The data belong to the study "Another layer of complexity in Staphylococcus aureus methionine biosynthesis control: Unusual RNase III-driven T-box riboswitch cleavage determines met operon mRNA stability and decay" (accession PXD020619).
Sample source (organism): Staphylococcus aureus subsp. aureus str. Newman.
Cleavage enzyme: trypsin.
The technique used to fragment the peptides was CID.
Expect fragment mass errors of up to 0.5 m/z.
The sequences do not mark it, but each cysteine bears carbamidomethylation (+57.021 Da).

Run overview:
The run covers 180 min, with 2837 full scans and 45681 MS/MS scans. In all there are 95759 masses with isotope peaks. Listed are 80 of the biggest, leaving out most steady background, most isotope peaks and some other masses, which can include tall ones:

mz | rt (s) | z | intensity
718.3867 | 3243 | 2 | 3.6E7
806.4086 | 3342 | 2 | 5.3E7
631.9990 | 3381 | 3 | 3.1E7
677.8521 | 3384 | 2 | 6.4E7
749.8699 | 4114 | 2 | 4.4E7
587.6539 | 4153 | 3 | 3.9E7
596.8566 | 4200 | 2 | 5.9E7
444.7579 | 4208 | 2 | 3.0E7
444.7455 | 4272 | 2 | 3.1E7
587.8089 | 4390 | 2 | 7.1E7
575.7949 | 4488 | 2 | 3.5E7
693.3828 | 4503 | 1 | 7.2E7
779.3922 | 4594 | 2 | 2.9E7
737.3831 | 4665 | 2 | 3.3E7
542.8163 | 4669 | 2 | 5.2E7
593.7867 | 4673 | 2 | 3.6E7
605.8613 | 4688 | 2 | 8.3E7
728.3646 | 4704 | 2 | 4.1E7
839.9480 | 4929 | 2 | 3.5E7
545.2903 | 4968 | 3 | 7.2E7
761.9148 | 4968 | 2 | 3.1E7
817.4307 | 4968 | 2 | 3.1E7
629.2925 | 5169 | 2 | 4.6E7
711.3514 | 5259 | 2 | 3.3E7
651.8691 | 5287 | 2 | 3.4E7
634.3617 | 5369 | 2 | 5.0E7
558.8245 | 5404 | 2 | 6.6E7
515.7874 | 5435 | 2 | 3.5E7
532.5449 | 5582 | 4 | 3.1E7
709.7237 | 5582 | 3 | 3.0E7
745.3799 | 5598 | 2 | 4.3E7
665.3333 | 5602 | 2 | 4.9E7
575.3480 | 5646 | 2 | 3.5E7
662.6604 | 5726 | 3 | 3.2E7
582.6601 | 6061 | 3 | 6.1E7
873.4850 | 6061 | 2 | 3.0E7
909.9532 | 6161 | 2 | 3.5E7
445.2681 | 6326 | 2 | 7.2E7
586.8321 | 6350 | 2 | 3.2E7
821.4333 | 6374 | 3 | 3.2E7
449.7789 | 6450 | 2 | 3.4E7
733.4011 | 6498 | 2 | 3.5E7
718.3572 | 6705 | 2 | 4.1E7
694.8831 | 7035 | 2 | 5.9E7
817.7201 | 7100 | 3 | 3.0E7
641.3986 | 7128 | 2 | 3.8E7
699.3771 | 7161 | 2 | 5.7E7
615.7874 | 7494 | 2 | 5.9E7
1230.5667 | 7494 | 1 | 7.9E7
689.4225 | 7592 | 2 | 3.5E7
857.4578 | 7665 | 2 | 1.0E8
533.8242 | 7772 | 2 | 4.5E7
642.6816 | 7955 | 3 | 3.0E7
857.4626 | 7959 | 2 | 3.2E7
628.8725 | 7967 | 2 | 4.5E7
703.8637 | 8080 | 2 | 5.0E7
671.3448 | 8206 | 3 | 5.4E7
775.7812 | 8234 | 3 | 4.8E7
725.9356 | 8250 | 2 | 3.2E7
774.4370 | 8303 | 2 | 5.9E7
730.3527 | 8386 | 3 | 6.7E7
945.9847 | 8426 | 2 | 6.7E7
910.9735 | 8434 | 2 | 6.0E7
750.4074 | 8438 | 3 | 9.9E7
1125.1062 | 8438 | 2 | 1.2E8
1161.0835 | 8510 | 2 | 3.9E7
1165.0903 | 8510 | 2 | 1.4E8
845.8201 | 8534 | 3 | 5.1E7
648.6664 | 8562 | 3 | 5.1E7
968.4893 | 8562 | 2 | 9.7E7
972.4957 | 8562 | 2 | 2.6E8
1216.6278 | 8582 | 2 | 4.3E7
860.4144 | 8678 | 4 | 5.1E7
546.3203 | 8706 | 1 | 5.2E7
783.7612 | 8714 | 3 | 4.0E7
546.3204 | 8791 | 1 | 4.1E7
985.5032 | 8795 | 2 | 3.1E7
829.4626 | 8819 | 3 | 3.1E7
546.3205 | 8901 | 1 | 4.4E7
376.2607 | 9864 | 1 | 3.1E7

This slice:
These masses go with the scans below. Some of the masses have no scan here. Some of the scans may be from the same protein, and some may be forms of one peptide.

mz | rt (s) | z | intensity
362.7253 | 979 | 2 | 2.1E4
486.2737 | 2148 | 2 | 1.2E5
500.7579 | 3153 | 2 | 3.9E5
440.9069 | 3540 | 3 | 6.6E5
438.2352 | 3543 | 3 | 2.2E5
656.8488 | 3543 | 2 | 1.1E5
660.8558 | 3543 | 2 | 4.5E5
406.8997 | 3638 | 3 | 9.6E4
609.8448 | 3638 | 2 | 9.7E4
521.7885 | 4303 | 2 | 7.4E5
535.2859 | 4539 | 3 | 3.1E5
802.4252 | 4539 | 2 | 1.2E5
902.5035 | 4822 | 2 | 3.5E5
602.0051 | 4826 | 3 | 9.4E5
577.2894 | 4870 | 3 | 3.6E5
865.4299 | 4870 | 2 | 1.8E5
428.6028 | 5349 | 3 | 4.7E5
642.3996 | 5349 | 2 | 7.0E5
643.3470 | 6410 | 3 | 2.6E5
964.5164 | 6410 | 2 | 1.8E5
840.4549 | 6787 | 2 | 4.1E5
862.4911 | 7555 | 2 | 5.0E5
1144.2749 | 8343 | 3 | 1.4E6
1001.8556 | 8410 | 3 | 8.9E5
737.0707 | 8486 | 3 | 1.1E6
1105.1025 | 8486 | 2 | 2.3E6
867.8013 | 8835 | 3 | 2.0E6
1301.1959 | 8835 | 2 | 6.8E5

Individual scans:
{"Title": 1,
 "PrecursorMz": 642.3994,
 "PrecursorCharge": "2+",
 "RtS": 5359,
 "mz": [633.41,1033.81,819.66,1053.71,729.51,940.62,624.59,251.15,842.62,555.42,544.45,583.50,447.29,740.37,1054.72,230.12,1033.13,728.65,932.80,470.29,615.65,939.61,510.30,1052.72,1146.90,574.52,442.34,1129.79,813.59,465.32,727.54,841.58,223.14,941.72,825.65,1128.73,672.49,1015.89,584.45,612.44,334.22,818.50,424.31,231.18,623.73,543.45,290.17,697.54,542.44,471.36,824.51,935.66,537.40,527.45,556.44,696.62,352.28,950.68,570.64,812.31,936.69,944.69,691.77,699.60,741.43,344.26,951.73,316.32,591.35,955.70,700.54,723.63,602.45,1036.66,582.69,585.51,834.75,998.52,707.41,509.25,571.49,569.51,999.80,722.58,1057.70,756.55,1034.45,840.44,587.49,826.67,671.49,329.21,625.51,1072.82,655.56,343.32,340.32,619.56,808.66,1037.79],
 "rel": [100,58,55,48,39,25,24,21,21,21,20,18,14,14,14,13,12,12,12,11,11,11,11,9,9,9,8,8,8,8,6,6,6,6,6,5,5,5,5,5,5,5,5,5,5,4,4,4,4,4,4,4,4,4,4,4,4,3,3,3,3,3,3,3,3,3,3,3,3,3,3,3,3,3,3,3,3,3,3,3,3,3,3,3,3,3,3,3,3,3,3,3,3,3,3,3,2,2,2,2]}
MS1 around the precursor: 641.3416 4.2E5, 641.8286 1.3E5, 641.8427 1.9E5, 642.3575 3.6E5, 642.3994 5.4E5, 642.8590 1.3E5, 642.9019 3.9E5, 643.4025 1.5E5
Hits:
1) HLTIPVIGIGAGK[+8.0142]	very strong
From: 3-methyl-2-oxobutanoate hydroxymethyltransferase (panB, A6QK86)
Peak labels: y4 340.32, y6 510.30, y8 722.58, y9 819.66, y10 932.80, y11 1033.81, y12 1146.90, b2 251.15, b3 352.28, b4 465.32, b9 944.69, b11 1072.82, b12 1129.79, b3-H2O 334.22, b4-H2O 447.29, b5-H2O 544.45, b7-H2O 756.55, b8-H2O 813.59, p-H2O++ 633.41

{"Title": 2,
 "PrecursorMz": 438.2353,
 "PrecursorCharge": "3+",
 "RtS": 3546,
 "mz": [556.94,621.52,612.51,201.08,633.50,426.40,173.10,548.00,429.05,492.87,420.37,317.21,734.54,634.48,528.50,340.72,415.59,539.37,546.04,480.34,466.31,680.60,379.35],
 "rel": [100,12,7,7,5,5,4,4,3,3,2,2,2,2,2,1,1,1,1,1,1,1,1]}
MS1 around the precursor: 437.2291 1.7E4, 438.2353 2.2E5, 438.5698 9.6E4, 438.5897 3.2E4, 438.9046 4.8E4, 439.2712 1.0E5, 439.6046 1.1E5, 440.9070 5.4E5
Hits:
1) AEGAHITPFIEK	very strong
From: 3-methyl-2-oxobutanoate hydroxymethyltransferase (panB, A6QK86)
Peak labels: y5 633.50, y5++ 317.21, y6 734.54, y8++ 492.87, y10++ 556.94, y11++ 621.52, b2 201.08, b5 466.31, y10-H2O++ 548.00, y11-H2O++ 612.51, a2 173.10, y5 isotope 634.48

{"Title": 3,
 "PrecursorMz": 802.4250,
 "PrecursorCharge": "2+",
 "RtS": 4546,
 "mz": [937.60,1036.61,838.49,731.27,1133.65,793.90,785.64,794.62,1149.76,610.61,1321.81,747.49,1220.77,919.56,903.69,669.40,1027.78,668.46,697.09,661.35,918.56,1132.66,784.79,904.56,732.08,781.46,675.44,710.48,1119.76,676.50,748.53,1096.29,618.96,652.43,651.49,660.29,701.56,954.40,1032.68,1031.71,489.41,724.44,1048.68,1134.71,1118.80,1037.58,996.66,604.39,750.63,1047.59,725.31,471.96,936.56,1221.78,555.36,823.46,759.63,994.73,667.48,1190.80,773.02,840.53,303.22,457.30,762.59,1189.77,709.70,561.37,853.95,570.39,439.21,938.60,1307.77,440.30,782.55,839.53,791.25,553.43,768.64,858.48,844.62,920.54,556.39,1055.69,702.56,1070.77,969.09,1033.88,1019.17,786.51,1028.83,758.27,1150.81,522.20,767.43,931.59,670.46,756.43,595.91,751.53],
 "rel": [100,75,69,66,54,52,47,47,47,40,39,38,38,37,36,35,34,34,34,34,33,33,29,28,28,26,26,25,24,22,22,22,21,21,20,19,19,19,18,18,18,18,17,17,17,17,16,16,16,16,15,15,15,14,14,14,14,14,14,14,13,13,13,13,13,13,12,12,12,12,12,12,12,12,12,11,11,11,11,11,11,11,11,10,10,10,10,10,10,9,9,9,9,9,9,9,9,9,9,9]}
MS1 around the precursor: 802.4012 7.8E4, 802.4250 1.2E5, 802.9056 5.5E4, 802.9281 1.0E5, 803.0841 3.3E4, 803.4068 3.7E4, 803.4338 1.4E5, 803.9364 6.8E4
Hits:
1) ANTQAAEHILQEIR[+10.0083]	strong
From: 3-hydroxy-3-methylglutaryl coenzyme A reductase (mvaA, A0A0H3KAM7)
Peak labels: y4 555.36, y5 668.46, y6 781.46, y7 918.56, y8 1047.59, y9 1118.80, y10 1189.77, b8 823.46, b9 936.56, y6 isotope 782.55

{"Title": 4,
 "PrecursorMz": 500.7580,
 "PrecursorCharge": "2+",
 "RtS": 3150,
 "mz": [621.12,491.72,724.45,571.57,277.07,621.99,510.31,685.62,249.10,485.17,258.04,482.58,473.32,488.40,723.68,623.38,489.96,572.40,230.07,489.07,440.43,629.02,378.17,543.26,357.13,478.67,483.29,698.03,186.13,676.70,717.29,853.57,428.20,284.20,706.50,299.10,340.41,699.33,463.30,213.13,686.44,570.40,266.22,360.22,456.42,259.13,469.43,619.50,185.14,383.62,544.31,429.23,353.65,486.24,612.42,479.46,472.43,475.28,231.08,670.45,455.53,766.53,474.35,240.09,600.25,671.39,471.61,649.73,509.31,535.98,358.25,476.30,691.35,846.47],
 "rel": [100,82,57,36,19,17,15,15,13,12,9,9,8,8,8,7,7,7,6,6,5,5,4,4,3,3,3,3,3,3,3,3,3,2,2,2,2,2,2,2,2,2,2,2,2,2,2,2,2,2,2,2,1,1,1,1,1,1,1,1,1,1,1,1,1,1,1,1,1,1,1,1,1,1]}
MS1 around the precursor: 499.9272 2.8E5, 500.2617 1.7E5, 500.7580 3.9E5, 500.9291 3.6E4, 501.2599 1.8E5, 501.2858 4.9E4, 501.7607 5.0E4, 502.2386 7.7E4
Hits:
1) FETLPEEK[+8.0142]	very strong
From: Iron-sulfur cluster carrier protein (NWMN_2067, A0A0H3K9T9)
Peak labels: y2 284.20, y4 510.31, y5 623.38, y6 724.45, y7 853.57, b2 277.07, b3 378.17, b6 717.29, y6-H2O 706.50, b4-H2O 473.32, a2 249.10, p-H2O++ 491.72, b4-H2O isotope 474.35

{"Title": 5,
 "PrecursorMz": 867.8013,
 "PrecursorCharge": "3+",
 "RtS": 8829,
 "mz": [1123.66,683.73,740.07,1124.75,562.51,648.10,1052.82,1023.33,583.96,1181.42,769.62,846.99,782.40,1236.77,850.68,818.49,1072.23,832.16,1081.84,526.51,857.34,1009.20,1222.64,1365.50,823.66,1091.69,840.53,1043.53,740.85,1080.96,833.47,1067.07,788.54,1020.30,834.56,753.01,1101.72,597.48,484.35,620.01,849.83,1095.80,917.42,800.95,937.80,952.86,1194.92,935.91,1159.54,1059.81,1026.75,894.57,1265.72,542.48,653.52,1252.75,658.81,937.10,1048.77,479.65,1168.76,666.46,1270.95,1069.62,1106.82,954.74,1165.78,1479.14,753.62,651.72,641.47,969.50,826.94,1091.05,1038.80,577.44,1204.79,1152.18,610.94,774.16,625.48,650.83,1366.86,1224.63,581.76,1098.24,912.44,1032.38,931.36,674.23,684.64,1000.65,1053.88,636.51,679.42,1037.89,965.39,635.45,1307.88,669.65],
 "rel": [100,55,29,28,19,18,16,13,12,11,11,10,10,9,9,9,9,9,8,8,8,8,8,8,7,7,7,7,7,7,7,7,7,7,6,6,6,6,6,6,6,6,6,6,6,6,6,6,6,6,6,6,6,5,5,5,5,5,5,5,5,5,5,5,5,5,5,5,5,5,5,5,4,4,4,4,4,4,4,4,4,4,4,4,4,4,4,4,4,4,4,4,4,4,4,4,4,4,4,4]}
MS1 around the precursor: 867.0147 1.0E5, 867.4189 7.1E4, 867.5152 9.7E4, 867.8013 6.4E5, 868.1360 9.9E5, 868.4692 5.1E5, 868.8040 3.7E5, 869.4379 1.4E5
Hits:
1) NVEQAGAVALVLEAIPNDLAEEISK[+8.0142]	very strong
From: 3-methyl-2-oxobutanoate hydroxymethyltransferase (panB, A6QK86)
Peak labels: y4 484.35, y9 1026.75, y10 1123.66, y10++ 562.51, y11 1236.77, y12 1307.88, b5 542.48, b8 769.62, b9 840.53, b11 1052.82, b12 1165.78, b13++ 648.10, b14++ 683.73, b15++ 740.07, b11 isotope 1053.88, y10 isotope 1124.75

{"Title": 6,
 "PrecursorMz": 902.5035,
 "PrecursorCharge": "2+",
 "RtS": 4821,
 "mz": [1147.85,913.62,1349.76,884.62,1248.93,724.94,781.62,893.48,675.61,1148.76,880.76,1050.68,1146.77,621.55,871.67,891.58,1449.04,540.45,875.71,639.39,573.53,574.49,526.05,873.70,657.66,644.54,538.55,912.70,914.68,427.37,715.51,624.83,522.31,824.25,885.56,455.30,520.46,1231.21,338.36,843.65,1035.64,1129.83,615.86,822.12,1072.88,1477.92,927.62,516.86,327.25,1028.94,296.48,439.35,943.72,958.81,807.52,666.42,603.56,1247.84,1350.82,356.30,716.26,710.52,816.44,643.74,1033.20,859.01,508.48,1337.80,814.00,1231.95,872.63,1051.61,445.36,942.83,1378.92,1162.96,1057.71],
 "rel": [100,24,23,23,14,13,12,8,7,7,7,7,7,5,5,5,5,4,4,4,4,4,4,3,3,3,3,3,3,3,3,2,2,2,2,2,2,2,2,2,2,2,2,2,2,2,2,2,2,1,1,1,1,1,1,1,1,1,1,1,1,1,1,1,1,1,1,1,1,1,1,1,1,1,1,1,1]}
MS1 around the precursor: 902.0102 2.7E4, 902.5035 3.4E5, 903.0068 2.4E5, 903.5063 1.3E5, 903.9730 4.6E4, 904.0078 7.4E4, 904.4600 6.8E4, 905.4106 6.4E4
Hits:
1) EIIVTTPHPTAAFVAAR[+10.0083]	very strong
From: Iron-sulfur cluster carrier protein (NWMN_2067, A0A0H3K9T9)
Peak labels: y5 573.53, y6 644.54, y7 715.51, y9 913.62, y10 1050.68, y10++ 526.05, y11 1147.85, y12 1248.93, y13 1349.76, y13++ 675.61, y14 1449.04, y14++ 724.94, y15++ 781.62, b6 657.66, b8 891.58, b5-H2O 538.55, b6-H2O 639.39, b8-H2O 873.70, a4 427.37, y9 isotope 914.68, y10 isotope 1051.61, y11 isotope 1148.76, y13 isotope 1350.82

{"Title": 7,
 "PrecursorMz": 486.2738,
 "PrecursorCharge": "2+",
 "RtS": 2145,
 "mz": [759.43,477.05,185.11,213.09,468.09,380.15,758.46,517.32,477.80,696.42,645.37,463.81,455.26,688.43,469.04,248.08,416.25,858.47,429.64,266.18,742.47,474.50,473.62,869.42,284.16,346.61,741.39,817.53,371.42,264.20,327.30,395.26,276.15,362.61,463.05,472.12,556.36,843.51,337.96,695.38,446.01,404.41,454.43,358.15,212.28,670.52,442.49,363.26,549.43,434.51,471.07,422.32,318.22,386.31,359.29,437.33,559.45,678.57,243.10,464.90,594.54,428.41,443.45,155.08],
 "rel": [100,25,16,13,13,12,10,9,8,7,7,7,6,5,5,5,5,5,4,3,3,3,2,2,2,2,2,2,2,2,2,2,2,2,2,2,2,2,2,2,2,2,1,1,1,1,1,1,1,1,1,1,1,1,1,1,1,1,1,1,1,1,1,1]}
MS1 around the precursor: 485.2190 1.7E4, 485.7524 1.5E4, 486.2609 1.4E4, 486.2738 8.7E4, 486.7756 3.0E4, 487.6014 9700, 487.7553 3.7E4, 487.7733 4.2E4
Hits:
1) LVNQTGGFK[+8.0142]	very strong
From: 3-hydroxy-3-methylglutaryl coenzyme A reductase (mvaA, A0A0H3KAM7)
Peak labels: y4 416.25, y5 517.32, y6 645.37, y7 759.43, y7++ 380.15, y8 858.47, b2 213.09, b4 455.26, b8 817.53, y2-H2O 284.16, y7-H2O 741.39, y7-NH3 742.47, a2 185.11, p-H2O++ 477.05

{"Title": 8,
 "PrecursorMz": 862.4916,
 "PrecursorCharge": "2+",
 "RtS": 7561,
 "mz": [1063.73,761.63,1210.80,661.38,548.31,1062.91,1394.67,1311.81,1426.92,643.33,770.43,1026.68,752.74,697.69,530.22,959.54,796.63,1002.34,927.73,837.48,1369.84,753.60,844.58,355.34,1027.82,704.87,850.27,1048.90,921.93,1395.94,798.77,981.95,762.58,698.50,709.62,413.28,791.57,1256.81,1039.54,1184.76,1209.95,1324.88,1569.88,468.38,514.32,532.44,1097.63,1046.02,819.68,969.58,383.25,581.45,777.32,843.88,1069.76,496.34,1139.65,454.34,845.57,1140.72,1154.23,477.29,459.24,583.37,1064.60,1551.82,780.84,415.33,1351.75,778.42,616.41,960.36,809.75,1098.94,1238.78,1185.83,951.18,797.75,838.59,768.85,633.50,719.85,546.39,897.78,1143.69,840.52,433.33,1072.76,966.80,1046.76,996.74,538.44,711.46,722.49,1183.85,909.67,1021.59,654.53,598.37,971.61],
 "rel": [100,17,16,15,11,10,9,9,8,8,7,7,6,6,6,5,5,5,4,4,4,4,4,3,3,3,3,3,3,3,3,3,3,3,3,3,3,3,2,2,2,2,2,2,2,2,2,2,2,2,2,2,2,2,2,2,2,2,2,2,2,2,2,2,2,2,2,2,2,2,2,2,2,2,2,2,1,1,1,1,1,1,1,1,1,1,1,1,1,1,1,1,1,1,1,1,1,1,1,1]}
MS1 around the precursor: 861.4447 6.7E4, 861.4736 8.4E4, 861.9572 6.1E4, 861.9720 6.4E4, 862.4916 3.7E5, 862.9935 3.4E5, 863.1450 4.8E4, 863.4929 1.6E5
Hits:
1) IAIDTFPEQQLLSLK[+8.0142]	very strong
From: 3-hydroxy-3-methylglutaryl coenzyme A reductase (mvaA, A0A0H3KAM7)
Peak labels: y3 355.34, y4 468.38, y5 581.45, y6 709.62, y9 1063.73, y9++ 532.44, y10 1210.80, y11 1311.81, y12 1426.92, b4 413.28, b5 514.32, b6 661.38, b11 1256.81, b12 1369.84, b14 1569.88, y7-H2O 819.68, y13-H2O++ 761.63, y9 isotope 1064.60

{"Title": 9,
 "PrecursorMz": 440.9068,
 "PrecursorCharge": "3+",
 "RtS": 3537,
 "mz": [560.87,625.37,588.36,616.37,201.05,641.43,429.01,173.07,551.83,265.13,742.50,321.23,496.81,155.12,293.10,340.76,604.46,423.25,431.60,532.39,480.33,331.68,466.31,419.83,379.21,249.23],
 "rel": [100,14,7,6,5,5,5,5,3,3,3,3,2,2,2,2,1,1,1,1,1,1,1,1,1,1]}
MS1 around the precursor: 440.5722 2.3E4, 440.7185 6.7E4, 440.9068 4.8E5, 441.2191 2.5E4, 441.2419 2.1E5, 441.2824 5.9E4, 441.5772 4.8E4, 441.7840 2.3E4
Relative to scan 2, this peptide measures about 8.01 Da heavier. Shared peaks include scan 2's b2. Moved by the same mass, divided by the ion's charge: that scan's y5 to 641.43, y5++ to 321.23, y6 to 742.50, y8++ to 496.81, y10++ to 560.87.
Hits:
1) AEGAHITPFIEK[+8.0142]	very strong
From: 3-methyl-2-oxobutanoate hydroxymethyltransferase (panB, A6QK86)
Peak labels: y5 641.43, y5++ 321.23, y6 742.50, y8++ 496.81, y10++ 560.87, y11++ 625.37, b2 201.05, y10-H2O++ 551.83, y11-H2O++ 616.37, a2 173.07

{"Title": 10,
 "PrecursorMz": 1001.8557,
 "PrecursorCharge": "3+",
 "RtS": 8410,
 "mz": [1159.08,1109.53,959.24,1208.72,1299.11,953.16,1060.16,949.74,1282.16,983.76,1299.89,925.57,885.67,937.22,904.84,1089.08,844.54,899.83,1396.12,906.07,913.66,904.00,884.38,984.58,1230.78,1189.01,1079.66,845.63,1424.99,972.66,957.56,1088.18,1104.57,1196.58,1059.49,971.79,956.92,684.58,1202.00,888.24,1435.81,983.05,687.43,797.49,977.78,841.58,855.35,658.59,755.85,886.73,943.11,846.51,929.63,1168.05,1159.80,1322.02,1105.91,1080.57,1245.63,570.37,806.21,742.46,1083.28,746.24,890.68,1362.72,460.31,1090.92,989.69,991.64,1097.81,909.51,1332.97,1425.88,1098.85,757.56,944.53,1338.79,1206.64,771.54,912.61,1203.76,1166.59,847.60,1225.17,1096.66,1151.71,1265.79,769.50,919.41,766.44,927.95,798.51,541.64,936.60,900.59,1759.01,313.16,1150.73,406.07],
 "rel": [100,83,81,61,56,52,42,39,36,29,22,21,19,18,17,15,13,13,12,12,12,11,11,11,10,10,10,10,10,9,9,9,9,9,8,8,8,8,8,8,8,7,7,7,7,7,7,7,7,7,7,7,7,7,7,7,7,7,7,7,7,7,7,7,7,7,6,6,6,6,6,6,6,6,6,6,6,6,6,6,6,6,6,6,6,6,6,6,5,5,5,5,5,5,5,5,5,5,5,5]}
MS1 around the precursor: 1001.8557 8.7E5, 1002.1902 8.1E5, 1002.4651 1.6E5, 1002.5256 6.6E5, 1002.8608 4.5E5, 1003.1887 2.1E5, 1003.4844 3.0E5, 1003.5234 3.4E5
Hits:
1) GAPNTFVVVDMPIGAVGISMTQDLNHALK[+8.0142]	strong
From: 3-methyl-2-oxobutanoate hydroxymethyltransferase (panB, A6QK86)
Peak labels: y11 1265.79, y13 1435.81, y17++ 888.24, y18++ 937.22, y20++ 1060.16, y21++ 1109.53, y22++ 1159.08, y23++ 1208.72, y24++ 1282.16, y27+++ 959.24, b7 687.43, b9 885.67, b19++ 913.66, b28++ 1424.99, b9 isotope 886.73

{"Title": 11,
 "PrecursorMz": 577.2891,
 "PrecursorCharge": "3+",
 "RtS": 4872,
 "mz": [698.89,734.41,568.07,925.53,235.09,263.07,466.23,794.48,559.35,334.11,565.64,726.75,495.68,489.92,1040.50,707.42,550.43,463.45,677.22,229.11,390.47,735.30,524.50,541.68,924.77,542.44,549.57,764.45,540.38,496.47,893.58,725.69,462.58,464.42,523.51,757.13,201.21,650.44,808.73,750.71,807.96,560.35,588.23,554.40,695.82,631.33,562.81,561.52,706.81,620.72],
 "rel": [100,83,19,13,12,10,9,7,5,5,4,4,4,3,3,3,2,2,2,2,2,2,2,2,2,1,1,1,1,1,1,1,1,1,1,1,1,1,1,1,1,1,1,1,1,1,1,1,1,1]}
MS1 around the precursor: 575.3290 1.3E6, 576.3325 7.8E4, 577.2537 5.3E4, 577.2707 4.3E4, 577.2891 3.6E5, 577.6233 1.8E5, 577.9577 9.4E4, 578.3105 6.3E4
Hits:
1) DFAPSIYQSDDR[+10.0083]LGK[+8.0142]	very strong
From: Iron-sulfur cluster carrier protein (NWMN_2067, A0A0H3K9T9)
Peak labels: y9++ 550.43, y12++ 698.89, y12+++ 466.23, y13++ 734.41, y13+++ 489.92, b2 263.07, b3 334.11, b7 794.48, a2 235.09

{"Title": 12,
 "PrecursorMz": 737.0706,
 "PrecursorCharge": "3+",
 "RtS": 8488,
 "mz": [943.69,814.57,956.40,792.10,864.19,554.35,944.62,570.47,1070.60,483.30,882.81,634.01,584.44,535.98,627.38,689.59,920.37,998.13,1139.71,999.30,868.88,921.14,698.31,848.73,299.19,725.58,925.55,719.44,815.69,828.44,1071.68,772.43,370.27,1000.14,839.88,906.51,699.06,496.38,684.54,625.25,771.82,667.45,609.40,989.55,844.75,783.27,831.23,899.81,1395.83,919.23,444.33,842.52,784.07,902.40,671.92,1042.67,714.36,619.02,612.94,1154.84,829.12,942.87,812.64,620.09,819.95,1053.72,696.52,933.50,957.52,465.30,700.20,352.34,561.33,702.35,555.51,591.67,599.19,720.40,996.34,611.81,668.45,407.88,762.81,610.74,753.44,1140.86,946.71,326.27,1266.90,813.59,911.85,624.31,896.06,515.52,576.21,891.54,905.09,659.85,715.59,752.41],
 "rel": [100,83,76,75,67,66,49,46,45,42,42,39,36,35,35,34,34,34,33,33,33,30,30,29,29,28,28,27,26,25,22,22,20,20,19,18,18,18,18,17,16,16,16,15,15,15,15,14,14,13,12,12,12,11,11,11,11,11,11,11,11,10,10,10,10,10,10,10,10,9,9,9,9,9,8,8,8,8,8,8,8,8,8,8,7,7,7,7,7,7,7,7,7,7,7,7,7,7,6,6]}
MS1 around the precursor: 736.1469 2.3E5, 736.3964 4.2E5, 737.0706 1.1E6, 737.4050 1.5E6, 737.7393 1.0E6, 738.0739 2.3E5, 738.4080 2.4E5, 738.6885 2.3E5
Hits:
1) TIEGLLSQNNPVEFIAIASGK[+8.0142]	very strong
From: Iron-sulfur cluster carrier protein (NWMN_2067, A0A0H3K9T9)
Peak labels: y3 299.19, y4 370.27, y5 483.30, y6 554.35, y7 667.45, y8 814.57, y8++ 407.88, y9 943.69, y10 1042.67, y11 1139.71, y11++ 570.47, y13++ 684.54, y15++ 792.10, y16++ 848.73, y17++ 905.09, y18++ 933.50, y19++ 998.13, b7 714.36, b8 842.52, b10 1070.60, b10++ 535.98, b11++ 584.44, b12++ 634.01, b13 1395.83, b13++ 698.31, b14++ 771.82, b15++ 828.44, b16++ 864.19, b17++ 920.37, y5-H2O 465.30, y9-H2O 925.55, y17-H2O++ 896.06, b3-H2O 326.27, b5-H2O 496.38, b6-H2O 609.40, b13-H2O++ 689.59, b14-H2O++ 762.81, b6 or y12++ 627.38, b18++ or b9 956.40, y6 isotope 555.51, y7 isotope 668.45, y8 isotope 815.69, y9 isotope 944.62, b10 isotope 1071.68, y11 isotope 1140.86

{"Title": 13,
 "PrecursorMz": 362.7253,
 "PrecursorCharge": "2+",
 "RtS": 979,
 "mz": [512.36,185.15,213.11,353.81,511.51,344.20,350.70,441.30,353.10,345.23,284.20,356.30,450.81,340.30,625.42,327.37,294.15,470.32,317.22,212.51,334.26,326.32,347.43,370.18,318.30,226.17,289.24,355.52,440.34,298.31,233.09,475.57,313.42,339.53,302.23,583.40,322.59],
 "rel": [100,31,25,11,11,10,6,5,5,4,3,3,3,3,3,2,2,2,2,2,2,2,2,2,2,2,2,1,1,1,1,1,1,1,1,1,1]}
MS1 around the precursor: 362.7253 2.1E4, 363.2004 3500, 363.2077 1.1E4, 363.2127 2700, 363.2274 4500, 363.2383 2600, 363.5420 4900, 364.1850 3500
Hits:
1) VIAATNK[+8.0142]	strong
From: Iron-sulfur cluster carrier protein (NWMN_2067, A0A0H3K9T9)
Peak labels: y4 441.30, y5 512.36, y6 625.42, b2 213.11, b3 284.20, a2 185.15, p-H2O++ 353.81

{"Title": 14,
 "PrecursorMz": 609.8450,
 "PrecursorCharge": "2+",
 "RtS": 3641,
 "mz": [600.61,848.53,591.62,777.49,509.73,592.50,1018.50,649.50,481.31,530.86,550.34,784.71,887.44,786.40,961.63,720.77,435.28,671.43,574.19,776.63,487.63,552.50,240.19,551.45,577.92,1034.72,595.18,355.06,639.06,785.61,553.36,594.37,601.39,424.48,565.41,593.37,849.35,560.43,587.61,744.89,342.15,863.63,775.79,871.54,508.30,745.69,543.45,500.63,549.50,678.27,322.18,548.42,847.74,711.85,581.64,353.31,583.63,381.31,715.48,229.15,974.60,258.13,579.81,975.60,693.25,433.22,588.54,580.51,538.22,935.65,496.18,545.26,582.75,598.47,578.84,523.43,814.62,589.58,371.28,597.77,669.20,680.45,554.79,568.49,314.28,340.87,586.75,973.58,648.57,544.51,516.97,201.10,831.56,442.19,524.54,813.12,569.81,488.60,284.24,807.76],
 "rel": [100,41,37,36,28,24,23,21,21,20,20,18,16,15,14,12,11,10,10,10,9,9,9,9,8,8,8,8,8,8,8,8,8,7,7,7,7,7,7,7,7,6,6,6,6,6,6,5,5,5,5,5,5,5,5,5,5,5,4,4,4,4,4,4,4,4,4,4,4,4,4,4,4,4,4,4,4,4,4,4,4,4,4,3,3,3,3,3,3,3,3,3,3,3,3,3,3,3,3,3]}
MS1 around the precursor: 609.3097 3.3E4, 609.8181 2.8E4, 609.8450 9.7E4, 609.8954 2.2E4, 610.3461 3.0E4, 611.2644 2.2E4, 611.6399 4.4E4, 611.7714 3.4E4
Hits:
1) ASVLAQVDIHR[+10.0083]	very strong
From: 3-hydroxy-3-methylglutaryl coenzyme A reductase (mvaA, A0A0H3KAM7)
Peak labels: y2 322.18, y3 435.28, y4 550.34, y5 649.50, y6 777.49, y7 848.53, y8 961.63, y8++ 481.31, y9++ 530.86, b3 258.13, b4 371.28, b10 1034.72, b3-H2O 240.19, b4-H2O 353.31, p-H2O++ 600.61, y4 isotope 551.45, y7 isotope 849.35

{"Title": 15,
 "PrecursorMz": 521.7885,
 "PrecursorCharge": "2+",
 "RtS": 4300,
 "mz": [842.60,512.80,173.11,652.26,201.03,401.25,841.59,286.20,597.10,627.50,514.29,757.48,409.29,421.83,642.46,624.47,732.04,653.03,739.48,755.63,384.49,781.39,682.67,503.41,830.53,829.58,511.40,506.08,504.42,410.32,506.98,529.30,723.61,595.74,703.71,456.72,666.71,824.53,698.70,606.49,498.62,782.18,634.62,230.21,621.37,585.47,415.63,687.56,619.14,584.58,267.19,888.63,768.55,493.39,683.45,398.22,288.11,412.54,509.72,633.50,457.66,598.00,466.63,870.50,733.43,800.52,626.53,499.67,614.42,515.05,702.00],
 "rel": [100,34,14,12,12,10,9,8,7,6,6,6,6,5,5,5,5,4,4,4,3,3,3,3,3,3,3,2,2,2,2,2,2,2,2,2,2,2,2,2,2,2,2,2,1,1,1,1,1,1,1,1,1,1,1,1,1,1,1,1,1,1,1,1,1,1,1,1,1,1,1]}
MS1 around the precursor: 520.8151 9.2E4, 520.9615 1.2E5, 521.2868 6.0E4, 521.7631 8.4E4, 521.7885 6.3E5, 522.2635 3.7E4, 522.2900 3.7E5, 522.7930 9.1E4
Hits:
1) TVSQLIDMK[+8.0142]	very strong
From: 3-methyl-2-oxobutanoate hydroxymethyltransferase (panB, A6QK86)
Peak labels: y2 286.20, y3 401.25, y4 514.29, y5 627.50, y6 755.63, y7 842.60, y7++ 421.83, b2 201.03, b6 642.46, b7 757.48, b5-H2O 511.40, b6-H2O 624.47, b7-H2O 739.48, a2 173.11, p-H2O++ 512.80

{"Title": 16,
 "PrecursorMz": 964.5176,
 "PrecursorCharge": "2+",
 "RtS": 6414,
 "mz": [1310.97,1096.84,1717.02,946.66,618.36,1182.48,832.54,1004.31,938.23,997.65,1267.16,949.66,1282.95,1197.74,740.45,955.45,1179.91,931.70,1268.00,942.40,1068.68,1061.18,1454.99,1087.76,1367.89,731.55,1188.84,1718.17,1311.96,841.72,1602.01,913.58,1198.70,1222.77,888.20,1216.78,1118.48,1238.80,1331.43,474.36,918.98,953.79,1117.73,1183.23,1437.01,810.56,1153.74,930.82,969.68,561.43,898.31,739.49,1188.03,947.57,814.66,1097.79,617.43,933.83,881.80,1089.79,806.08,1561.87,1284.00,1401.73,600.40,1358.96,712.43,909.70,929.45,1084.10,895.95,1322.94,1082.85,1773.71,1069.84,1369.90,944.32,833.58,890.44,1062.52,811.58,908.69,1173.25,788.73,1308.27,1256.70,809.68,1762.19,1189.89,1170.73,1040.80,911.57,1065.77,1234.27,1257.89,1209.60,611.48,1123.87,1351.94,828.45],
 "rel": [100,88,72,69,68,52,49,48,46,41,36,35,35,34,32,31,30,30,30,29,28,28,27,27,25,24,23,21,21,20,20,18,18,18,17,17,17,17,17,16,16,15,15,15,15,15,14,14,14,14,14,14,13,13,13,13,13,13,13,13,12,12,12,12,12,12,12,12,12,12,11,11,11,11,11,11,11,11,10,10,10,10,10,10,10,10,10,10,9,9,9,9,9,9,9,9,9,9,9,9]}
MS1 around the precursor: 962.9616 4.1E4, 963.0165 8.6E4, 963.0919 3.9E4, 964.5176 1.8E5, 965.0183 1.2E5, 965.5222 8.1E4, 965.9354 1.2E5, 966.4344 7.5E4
Hits:
1) R[+10.0083]LSPFETGVVTIGSFDGK[+8.0142]	very strong
From: Peptidase M20 dimerisation domain-containing protein (NWMN_0047, A0A0H3K5J0)
Peak labels: y4 474.36, y5 561.43, y6 618.36, y7 731.55, y8 832.54, y9 931.70, y11 1087.76, y12 1188.84, y15 1561.87, y17 1762.19, b5 611.48, b6 740.45, b7 841.72, b9 997.65, b10 1096.84, b11 1197.74, b12 1310.97, b13 1367.89, b14 1454.99, b15 1602.01, b16 1717.02, y6-H2O 600.40, y9-H2O 913.58, y12-H2O 1170.73, y17++ or b8-NH3 881.80, p-H2O++ 955.45, y8 isotope 833.58, b10 isotope 1097.79, y12 isotope 1189.89, b11 isotope 1198.70, b12 isotope 1311.96, b16 isotope 1718.17

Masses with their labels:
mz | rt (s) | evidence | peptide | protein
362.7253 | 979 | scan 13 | VIAATNK[+8.0142] | Iron-sulfur cluster carrier protein (A0A0H3K9T9)
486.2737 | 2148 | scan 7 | LVNQTGGFK[+8.0142] | mvaA
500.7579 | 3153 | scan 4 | FETLPEEK[+8.0142] | Iron-sulfur cluster carrier protein (A0A0H3K9T9)
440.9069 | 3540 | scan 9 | AEGAHITPFIEK[+8.0142] | panB
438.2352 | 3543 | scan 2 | AEGAHITPFIEK | panB
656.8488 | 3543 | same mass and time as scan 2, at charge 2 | AEGAHITPFIEK | panB
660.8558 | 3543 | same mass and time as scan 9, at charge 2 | AEGAHITPFIEK[+8.0142] | panB
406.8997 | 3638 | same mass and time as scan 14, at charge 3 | ASVLAQVDIHR[+10.0083] | mvaA
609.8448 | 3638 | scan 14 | ASVLAQVDIHR[+10.0083] | mvaA
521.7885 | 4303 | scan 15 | TVSQLIDMK[+8.0142] | panB
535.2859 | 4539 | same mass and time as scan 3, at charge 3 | ANTQAAEHILQEIR[+10.0083] | mvaA
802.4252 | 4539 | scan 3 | ANTQAAEHILQEIR[+10.0083] | mvaA
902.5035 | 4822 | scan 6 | EIIVTTPHPTAAFVAAR[+10.0083] | Iron-sulfur cluster carrier protein (A0A0H3K9T9)
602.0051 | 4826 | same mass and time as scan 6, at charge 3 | EIIVTTPHPTAAFVAAR[+10.0083] | Iron-sulfur cluster carrier protein (A0A0H3K9T9)
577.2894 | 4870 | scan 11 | DFAPSIYQSDDR[+10.0083]LGK[+8.0142] | Iron-sulfur cluster carrier protein (A0A0H3K9T9)
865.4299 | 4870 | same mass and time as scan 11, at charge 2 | DFAPSIYQSDDR[+10.0083]LGK[+8.0142] | Iron-sulfur cluster carrier protein (A0A0H3K9T9)
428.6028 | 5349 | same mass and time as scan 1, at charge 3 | HLTIPVIGIGAGK[+8.0142] | panB
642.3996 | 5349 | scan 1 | HLTIPVIGIGAGK[+8.0142] | panB
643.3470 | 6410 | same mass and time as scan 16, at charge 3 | R[+10.0083]LSPFETGVVTIGSFDGK[+8.0142] | Peptidase M20 dimerisation domain-containing protein (A0A0H3K5J0)
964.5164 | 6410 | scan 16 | R[+10.0083]LSPFETGVVTIGSFDGK[+8.0142] | Peptidase M20 dimerisation domain-containing protein (A0A0H3K5J0)
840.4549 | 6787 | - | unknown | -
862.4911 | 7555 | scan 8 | IAIDTFPEQQLLSLK[+8.0142] | mvaA
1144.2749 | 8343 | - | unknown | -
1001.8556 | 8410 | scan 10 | GAPNTFVVVDMPIGAVGISMTQDLNHALK[+8.0142] | panB
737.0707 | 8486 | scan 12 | TIEGLLSQNNPVEFIAIASGK[+8.0142] | Iron-sulfur cluster carrier protein (A0A0H3K9T9)
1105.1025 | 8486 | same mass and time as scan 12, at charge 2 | TIEGLLSQNNPVEFIAIASGK[+8.0142] | Iron-sulfur cluster carrier protein (A0A0H3K9T9)
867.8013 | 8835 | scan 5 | NVEQAGAVALVLEAIPNDLAEEISK[+8.0142] | panB
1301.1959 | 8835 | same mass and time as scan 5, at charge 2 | NVEQAGAVALVLEAIPNDLAEEISK[+8.0142] | panB

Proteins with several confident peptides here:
- Scans 1, 2, 5, 9, 10 and 15: 5 peptides of 3-methyl-2-oxobutanoate hydroxymethyltransferase (panB, A6QK86). These scans cover residues 3-11, 73-101, 113-124 and 167-204 of its 272 residues.
- Scans 3, 7, 8 and 14: 4 peptides of 3-hydroxy-3-methylglutaryl coenzyme A reductase (mvaA, A0A0H3KAM7). These scans cover residues 94-102, 157-171, 247-257 and 410-423 of its 425 residues.
- Scans 4, 6, 11, 12 and 13: 5 peptides of Iron-sulfur cluster carrier protein (NWMN_2067, A0A0H3K9T9). These scans cover residues 78-85, 99-119, 244-260, 325-339 and 348-354 of its 354 residues.